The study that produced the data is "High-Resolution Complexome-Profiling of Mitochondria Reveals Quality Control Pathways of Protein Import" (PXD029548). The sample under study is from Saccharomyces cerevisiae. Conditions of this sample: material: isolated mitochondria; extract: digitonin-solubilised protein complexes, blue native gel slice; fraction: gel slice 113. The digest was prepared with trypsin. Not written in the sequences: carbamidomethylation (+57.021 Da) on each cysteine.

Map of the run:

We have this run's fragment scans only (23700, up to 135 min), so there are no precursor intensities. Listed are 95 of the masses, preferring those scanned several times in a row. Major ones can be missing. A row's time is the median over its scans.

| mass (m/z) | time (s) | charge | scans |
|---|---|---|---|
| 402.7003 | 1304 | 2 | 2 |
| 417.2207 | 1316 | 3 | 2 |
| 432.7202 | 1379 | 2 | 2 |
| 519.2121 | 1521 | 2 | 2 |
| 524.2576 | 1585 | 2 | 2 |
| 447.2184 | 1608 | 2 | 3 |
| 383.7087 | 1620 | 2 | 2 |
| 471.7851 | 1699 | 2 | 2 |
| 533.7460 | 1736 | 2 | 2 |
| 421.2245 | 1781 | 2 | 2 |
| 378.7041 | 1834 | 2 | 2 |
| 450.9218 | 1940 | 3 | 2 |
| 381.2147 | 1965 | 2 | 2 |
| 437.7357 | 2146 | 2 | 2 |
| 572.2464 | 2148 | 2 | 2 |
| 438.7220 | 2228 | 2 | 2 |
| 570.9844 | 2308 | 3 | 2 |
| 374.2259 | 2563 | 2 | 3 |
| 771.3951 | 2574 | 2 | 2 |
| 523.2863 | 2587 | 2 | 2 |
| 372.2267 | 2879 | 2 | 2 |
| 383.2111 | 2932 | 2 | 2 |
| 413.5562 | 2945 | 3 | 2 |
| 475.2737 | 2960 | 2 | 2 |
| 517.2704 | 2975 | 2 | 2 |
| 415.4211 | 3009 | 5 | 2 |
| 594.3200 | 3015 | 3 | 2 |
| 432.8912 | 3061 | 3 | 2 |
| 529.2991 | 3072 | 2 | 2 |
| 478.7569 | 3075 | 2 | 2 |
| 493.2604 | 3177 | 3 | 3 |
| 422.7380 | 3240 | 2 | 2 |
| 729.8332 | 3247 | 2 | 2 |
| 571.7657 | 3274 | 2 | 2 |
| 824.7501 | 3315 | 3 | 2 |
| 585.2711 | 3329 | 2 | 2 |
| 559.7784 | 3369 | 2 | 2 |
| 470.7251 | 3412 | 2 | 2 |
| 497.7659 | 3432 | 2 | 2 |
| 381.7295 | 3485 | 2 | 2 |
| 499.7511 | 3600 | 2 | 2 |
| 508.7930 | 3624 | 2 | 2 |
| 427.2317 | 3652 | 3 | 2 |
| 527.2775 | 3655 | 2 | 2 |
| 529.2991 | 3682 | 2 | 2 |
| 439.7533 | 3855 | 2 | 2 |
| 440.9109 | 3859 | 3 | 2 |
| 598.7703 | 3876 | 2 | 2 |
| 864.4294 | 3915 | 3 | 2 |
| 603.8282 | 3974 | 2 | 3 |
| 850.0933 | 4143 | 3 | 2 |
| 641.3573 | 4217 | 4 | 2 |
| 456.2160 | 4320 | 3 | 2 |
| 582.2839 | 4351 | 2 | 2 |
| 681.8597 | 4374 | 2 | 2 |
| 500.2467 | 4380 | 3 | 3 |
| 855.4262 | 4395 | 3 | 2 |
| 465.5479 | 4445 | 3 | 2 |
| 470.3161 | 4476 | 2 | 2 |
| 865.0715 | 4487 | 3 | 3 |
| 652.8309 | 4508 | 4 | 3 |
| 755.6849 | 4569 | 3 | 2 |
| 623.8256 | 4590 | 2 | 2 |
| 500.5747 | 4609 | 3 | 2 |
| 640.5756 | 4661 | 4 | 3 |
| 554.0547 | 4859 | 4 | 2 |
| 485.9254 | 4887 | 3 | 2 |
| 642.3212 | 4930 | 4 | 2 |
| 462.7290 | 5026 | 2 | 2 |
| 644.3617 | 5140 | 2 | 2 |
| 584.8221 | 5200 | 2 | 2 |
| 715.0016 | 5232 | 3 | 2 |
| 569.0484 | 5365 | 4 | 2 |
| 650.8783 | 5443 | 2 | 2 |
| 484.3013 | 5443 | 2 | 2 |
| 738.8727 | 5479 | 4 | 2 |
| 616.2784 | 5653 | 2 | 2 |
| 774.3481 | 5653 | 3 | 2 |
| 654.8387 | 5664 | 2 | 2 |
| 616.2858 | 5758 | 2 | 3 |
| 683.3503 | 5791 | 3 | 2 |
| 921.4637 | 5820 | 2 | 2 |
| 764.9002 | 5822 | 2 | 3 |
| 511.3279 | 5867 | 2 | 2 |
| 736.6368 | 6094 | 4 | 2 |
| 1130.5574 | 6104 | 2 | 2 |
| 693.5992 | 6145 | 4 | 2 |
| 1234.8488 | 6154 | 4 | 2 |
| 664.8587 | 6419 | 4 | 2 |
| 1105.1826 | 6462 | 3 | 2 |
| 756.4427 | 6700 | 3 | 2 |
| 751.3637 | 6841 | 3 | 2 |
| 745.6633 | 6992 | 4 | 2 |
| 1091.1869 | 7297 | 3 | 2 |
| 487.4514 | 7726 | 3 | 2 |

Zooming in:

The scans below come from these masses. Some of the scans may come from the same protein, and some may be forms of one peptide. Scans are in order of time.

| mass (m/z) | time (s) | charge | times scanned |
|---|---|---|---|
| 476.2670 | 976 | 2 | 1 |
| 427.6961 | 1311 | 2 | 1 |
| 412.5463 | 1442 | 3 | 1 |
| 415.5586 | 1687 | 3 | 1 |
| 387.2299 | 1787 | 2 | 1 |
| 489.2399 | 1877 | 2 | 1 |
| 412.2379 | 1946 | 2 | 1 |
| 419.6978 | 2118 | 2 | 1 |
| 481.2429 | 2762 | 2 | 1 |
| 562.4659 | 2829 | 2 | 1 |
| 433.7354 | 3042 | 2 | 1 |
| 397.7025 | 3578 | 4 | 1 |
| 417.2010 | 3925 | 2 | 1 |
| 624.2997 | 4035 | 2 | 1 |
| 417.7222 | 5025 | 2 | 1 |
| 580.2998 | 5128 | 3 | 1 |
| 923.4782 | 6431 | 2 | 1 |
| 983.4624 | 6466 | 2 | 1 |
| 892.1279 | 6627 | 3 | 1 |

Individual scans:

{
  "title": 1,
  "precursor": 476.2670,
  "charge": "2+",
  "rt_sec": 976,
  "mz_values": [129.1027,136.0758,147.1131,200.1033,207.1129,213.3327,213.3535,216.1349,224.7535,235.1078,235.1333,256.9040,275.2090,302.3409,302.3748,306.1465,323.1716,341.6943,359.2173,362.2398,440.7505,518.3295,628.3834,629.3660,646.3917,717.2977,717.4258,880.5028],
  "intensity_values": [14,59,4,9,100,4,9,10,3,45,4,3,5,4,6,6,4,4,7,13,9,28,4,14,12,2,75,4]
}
Top hit: AYAQGVSKK
Confidence in the match: high
Other contenders: none
Matched peaks: 129.1027 (y1-18) | 136.0758 (imm Y) | 147.1131 (y1) | 200.1033 (AQ internal) | 207.1129 (a2) | 216.1349 (SK internal) | 235.1078 (b2) | 275.2090 (y2) | 306.1465 (b3) | 359.2173 (y7^2+) | 362.2398 (y3) | 440.7505 (y8^2+) | 518.3295 (y5) | 628.3834 (y6-18) | 629.3660 (y6-17) | 646.3917 (y6) | 717.4258 (y7) | 880.5028 (y8)

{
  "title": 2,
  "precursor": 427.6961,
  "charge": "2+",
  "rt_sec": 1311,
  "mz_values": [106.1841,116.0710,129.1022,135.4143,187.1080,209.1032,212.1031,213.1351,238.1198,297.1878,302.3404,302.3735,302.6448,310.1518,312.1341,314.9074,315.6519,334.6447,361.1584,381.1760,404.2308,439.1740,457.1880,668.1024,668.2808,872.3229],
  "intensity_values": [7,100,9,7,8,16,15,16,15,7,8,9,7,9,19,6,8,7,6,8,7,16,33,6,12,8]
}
Top hit: AHTM[Oxidation]PNAP
Confidence in the match: high
Other contenders: none
Matched peaks: 116.0710 (y1) | 187.1080 (y2) | 209.1032 (b2) | 212.1031 (PN internal) | 310.1518 (b3) | 334.6447 (b6^2+) | 361.1584 (b7-18^2+) | 381.1760 (y4-17) | 439.1740 (b4-18) | 457.1880 (b4) | 668.2808 (b6)

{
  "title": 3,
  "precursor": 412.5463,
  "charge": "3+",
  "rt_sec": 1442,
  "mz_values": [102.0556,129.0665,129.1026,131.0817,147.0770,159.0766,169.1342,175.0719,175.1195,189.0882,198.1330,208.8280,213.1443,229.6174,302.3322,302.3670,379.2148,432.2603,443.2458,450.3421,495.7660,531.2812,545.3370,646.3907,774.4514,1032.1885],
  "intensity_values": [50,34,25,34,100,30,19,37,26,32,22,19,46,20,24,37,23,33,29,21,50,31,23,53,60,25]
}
Top hit: SSASEQTLKER
Confidence in the match: high
Other contenders: none
Matched peaks: 102.0556 (imm E) | 131.0817 (SA-28 internal) | 147.0770 (a2) | 159.0766 (SA internal) | 175.0719 (b2) | 175.1195 (y1) | 379.2148 (y6-17^2+) | 432.2603 (y3) | 443.2458 (y7-18^2+) | 495.7660 (y8^2+) | 531.2812 (y9^2+) | 545.3370 (y4) | 646.3907 (y5) | 774.4514 (y6)

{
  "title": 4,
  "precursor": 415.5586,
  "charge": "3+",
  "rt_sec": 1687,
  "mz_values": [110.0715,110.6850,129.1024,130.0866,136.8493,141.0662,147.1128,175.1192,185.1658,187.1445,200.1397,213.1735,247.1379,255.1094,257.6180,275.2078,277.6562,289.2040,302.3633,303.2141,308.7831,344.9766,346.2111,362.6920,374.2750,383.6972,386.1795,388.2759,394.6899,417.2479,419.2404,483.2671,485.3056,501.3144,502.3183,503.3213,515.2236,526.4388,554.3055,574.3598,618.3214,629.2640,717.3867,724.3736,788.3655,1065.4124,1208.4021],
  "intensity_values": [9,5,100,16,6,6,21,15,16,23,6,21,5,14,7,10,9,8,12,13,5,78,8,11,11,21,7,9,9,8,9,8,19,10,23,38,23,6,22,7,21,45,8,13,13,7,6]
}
Top hit: unassigned

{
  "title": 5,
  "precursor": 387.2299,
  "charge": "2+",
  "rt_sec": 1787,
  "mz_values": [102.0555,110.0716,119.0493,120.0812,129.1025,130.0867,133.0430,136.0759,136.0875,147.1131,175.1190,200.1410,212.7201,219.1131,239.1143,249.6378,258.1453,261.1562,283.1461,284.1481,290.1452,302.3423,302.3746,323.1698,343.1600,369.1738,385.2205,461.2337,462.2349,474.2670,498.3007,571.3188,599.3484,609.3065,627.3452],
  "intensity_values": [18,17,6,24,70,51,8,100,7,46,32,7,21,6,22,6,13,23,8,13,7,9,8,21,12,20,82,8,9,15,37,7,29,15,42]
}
Top hit: no reliable match

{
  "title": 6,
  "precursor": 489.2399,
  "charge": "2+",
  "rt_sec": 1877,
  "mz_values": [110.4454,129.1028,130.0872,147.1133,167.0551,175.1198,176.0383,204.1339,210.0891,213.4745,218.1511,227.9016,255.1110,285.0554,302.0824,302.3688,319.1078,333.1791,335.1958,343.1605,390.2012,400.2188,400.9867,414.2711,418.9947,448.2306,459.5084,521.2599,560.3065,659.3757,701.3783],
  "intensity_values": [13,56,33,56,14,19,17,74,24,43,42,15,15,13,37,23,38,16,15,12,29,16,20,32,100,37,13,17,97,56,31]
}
Top hit: NGM[Oxidation]VGLGEGK
Confidence in the match: high
Other contenders: none
Matched peaks: 129.1028 (y1-18) | 130.0872 (y1-17) | 147.1133 (y1) | 204.1339 (y2) | 255.1110 (b3-64) | 302.0824 (b3-17) | 319.1078 (b3) | 333.1791 (y3) | 390.2012 (y4) | 560.3065 (y6) | 659.3757 (y7)

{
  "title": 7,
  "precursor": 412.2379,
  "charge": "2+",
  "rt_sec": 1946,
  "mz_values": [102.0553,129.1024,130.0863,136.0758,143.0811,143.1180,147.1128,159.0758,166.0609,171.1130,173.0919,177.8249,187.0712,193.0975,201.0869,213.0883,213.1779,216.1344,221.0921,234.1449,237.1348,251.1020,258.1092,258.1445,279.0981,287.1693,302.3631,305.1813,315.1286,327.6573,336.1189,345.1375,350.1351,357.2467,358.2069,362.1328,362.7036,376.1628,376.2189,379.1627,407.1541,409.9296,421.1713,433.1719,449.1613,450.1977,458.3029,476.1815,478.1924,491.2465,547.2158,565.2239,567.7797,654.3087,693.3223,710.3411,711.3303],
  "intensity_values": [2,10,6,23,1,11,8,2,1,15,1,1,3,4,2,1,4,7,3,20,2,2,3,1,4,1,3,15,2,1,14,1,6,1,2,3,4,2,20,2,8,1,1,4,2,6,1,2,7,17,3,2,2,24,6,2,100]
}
Top hit: unassigned
Part of the spectrum fits: IGYDAASK (2+), giving 147.1128 (y1) | 171.1130 (b2) | 234.1449 (y2) | 305.1813 (y3) | 376.2189 (y4) | 491.2465 (y5) | 654.3087 (y6) | 711.3303 (y7)

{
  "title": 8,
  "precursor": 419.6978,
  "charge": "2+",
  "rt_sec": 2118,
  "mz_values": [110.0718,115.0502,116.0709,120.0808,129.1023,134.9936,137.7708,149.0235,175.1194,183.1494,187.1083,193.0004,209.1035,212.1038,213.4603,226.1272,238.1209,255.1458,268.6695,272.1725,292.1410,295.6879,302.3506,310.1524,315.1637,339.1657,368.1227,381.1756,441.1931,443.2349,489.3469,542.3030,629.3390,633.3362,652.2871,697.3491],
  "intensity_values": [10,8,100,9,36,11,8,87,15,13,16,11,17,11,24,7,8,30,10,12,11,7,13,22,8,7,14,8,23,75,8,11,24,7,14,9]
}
Against scan 2, this peptide measures about 16.00 Da lighter. The peaks in common include scan 2's b2, b3, y1 and y2. Moved by the same mass: that scan's b4 to 441.1931, b6 to 652.2871.
Top hit: AHTMPNAP
Confidence in the match: high
Other contenders: none
Matched peaks: 110.0718 (imm H) | 116.0709 (y1) | 187.1083 (y2) | 209.1035 (b2) | 292.1410 (b3-18) | 310.1524 (b3) | 381.1756 (y4-17) | 441.1931 (b4) | 652.2871 (b6)

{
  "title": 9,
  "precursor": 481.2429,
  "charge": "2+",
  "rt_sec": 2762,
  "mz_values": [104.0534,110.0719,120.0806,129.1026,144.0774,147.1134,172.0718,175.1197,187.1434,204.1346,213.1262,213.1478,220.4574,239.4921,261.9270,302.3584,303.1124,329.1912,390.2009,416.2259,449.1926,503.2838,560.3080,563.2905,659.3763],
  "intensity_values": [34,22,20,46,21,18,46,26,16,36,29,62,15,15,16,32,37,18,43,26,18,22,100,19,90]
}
Relative to scan 6, this peptide measures about 15.99 Da lighter. Shared peaks include scan 6's y1, y2, y4, y6 and y7. Moved by the same mass: scan 6's b3 to 303.1124.
Top hit: NGMVGLGEGK
Confidence in the match: high
Other contenders: none
Matched peaks: 104.0534 (imm M) | 129.1026 (y1-18) | 144.0774 (a2) | 147.1134 (y1) | 172.0718 (b2) | 204.1346 (y2) | 303.1124 (b3) | 390.2009 (y4) | 503.2838 (y5) | 560.3080 (y6) | 659.3763 (y7)

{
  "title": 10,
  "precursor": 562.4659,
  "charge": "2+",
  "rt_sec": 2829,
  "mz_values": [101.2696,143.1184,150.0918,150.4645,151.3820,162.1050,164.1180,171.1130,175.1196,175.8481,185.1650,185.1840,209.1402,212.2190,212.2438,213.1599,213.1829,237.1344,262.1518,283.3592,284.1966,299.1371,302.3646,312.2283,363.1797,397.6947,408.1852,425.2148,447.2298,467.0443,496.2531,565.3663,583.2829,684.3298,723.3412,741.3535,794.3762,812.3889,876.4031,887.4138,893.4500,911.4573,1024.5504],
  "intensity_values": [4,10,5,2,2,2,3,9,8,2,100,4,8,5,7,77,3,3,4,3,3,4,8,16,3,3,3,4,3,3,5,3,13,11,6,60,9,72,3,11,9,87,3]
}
Top hit: none found

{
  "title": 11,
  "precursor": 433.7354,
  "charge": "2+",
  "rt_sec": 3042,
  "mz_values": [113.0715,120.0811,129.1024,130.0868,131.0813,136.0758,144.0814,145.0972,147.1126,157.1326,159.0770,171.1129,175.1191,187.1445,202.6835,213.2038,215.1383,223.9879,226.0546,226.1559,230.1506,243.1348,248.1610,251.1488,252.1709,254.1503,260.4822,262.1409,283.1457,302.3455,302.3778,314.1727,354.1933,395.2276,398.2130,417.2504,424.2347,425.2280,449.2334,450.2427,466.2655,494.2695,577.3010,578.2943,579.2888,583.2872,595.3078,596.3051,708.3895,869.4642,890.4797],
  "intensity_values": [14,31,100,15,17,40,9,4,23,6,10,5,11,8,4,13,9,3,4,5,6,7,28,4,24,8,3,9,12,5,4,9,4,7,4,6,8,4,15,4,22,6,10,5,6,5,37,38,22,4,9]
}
Top hit: GTIEAFTK
Confidence in the match: high
Other contenders: none
Matched peaks: 120.0811 (imm F) | 129.1024 (y1-18) | 130.0868 (y1-17) | 131.0813 (a2) | 147.1126 (y1) | 159.0770 (b2) | 230.1506 (y2-18) | 248.1610 (y2) | 254.1503 (b3-18) | 314.1727 (IEA internal) | 395.2276 (y3) | 449.2334 (y4-17) | 466.2655 (y4) | 577.3010 (y5-18) | 595.3078 (y5) | 708.3895 (y6)

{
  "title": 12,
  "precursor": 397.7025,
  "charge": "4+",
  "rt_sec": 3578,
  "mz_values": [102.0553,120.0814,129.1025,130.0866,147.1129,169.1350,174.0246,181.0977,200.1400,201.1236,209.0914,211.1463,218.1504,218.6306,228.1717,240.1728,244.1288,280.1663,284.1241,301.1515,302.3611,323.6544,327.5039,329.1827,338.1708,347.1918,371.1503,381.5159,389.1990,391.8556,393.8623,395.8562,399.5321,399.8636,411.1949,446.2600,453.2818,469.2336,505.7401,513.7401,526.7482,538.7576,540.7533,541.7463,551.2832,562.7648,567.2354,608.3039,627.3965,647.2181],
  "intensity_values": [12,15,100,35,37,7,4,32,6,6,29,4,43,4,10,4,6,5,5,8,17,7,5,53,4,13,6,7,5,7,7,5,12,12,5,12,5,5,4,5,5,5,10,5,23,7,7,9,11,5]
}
Top hit: DKLEQDLHFENAK selected as M+1
Confidence in the match: very low
Other contenders: TLNLQDESTVNEPK (very low)
The evidence is split between these peptides.
Matched peaks (top candidate): 102.0553 (imm E) | 120.0814 (imm F) | 129.1025 (y1-18) | 130.0866 (y1-17) | 147.1129 (y1) | 200.1400 (y2-18) | 201.1236 (y2-17) | 218.1504 (y2) | 244.1288 (b2) | 469.2336 (b4-17) | 608.3039 (y5)

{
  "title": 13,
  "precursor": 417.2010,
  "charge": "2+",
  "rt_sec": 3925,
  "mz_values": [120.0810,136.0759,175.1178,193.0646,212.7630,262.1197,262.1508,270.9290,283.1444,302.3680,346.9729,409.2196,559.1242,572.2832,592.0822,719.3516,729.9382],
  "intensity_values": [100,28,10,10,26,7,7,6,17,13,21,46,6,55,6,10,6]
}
Top hit: GGFYFSR
Confidence in the match: high
Other contenders: none
Matched peaks: 120.0810 (imm F) | 136.0759 (imm Y) | 175.1178 (y1) | 262.1197 (b3) | 262.1508 (y2) | 409.2196 (y3) | 572.2832 (y4) | 719.3516 (y5)

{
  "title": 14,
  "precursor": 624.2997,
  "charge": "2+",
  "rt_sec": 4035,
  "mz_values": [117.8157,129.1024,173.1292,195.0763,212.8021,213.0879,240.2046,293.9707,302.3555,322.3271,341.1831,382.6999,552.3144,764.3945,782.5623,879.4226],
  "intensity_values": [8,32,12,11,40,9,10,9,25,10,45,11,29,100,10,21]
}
Top hit: [Gln->pyro-Glu]-QTGVDPDYITR
Confidence in the match: fairly high
Other contenders: none
Matched peaks: 195.0763 (b2-18) | 213.0879 (b2) | 382.6999 (y6^2+) | 552.3144 (y4) | 764.3945 (y6) | 879.4226 (y7)

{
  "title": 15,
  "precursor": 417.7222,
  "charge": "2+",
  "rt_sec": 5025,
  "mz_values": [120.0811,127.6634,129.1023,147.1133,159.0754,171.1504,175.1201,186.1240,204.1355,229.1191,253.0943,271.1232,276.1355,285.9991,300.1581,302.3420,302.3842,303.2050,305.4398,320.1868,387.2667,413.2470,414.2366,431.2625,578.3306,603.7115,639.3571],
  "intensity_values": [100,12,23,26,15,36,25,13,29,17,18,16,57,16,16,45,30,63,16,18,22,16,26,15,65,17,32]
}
Top hit: none found

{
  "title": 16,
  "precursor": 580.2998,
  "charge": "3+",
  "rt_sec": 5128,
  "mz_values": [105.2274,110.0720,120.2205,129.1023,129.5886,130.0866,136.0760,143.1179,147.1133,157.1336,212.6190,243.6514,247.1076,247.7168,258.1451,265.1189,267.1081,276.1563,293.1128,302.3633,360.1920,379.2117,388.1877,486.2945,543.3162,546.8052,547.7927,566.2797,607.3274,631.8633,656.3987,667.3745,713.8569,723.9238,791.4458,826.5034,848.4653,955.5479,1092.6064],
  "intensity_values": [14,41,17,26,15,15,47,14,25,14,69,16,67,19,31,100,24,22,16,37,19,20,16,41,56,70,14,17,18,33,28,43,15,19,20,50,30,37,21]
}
Top hit: no peptide assigned
Part of the spectrum fits: EYIAGIHEGLLGPIEK (3+), giving 147.1133 (y1) | 276.1563 (y2) | 293.1128 (b2) | 486.2945 (y4) | 543.3162 (y5) | 656.3987 (y6) | 826.5034 (y8) | 955.5479 (y9) | 1092.6064 (y10)

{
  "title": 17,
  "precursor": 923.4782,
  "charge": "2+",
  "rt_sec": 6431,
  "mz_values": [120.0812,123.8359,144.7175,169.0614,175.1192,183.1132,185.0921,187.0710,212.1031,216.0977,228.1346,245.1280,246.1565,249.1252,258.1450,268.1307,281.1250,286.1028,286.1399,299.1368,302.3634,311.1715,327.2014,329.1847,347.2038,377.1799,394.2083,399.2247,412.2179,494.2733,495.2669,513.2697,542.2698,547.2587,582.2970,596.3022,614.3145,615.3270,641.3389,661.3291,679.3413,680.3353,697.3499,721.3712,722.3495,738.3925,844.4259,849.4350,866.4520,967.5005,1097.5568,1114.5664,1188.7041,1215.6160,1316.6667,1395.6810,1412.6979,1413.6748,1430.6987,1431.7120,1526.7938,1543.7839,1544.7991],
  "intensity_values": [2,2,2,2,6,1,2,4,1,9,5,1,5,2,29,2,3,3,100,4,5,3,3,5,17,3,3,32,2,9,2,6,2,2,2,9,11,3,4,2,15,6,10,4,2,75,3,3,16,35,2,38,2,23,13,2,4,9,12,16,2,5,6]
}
Top hit: unassigned

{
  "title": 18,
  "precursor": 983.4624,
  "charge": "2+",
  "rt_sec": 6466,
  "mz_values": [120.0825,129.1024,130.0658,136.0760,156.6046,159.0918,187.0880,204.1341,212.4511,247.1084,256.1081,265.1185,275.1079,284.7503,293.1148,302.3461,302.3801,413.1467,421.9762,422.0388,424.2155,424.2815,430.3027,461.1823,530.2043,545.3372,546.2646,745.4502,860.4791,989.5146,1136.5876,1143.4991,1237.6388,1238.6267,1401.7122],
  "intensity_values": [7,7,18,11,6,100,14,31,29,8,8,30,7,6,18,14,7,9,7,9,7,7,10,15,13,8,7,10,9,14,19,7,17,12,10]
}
Top hit: EYWSYTFEDSLDLLGK
Confidence in the match: high
Other contenders: none
Matched peaks: 120.0825 (imm F) | 129.1024 (y1-18) | 136.0760 (imm Y) | 159.0918 (imm W) | 204.1341 (y2) | 265.1185 (a2) | 275.1079 (b2-18) | 293.1148 (b2) | 430.3027 (y4) | 461.1823 (b3-18) | 545.3372 (y5) | 745.4502 (y7) | 860.4791 (y8) | 989.5146 (y9) | 1136.5876 (y10) | 1237.6388 (y11)

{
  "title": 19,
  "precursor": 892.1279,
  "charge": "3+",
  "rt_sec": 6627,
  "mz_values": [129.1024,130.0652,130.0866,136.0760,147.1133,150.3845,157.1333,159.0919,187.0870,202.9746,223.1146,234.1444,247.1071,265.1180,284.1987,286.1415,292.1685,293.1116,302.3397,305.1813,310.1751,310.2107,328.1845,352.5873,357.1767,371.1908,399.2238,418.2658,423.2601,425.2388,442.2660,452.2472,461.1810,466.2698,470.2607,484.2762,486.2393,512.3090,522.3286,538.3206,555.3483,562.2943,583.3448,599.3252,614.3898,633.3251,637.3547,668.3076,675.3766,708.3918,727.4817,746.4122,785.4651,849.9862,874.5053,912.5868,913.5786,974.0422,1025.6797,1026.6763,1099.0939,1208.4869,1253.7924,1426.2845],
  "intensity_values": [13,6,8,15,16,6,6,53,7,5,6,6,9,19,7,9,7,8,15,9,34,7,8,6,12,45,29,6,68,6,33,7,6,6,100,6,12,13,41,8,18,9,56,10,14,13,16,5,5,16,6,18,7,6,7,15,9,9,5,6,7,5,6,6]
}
Compared with scan 18, this peptide measures about 708.45 Da heavier. Shared peaks include that scan's b2. Shifted by that mass: that scan's y2 to 912.5868 (y9 here), y5 to 1253.7924 (y12 here).
Top hit: EYWSYTFEDSLDLLGKLPVIASK
Confidence in the match: fairly high
Other contenders: none
Matched peaks: 129.1024 (y1-18) | 130.0866 (y1-17) | 136.0760 (imm Y) | 147.1133 (y1) | 159.0919 (imm W) | 234.1444 (y2) | 265.1180 (a2) | 284.1987 (LLG internal) | 293.1116 (b2) | 305.1813 (y3) | 310.2107 (LPV internal) | 399.2238 (DLLG internal) | 418.2658 (y4) | 461.1810 (b3-18) | 614.3898 (y6) | 727.4817 (y7) | 912.5868 (y9) | 1025.6797 (y10) | 1026.6763 (y10 iso1) | 1253.7924 (y12)

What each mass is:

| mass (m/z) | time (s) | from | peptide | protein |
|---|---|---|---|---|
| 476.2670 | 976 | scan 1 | AYAQGVSKK | CIT1 |
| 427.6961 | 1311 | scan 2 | AHTM[Oxidation]PNAP | ATO3 |
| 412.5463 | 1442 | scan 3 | SSASEQTLKER | CIT1 |
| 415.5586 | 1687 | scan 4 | unassigned | - |
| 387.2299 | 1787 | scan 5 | unassigned | - |
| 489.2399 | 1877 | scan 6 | NGM[Oxidation]VGLGEGK | MRPS5 |
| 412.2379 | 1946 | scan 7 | unassigned | - |
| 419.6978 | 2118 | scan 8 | AHTMPNAP | ATO3 |
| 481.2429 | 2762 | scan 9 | NGMVGLGEGK | MRPS5 |
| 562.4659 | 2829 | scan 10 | unassigned | - |
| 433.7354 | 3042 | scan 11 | GTIEAFTK | MRPS5 (or a close relative) |
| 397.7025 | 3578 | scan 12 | DKLEQDLHFENAK selected as M+1 (only a guess) | - |
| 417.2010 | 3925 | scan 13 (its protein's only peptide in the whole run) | GGFYFSR | ERJ5 (rests on one peptide) |
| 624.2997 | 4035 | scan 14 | [Gln->pyro-Glu]-QTGVDPDYITR | MRPS5 |
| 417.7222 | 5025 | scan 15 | unassigned | - |
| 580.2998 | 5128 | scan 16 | unassigned | - |
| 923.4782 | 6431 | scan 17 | unassigned | - |
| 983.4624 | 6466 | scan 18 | EYWSYTFEDSLDLLGK | CIT1 |
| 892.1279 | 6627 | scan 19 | EYWSYTFEDSLDLLGKLPVIASK | CIT1 |

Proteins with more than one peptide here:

- Scans 1, 3, 18 and 19: 4 peptides of Citrate synthase, mitochondrial (CIT1, P00890). These scans cover residues 38-48 and 196-227 of its 479 residues.
- Scans 6, 9, 11 and 14: 3 peptides of Small ribosomal subunit protein uS5m (MRPS5, P33759). These scans cover residues 132-142, 176-185 and 274-281 of its 307 residues. 1 of the peptides could also come from a close relative.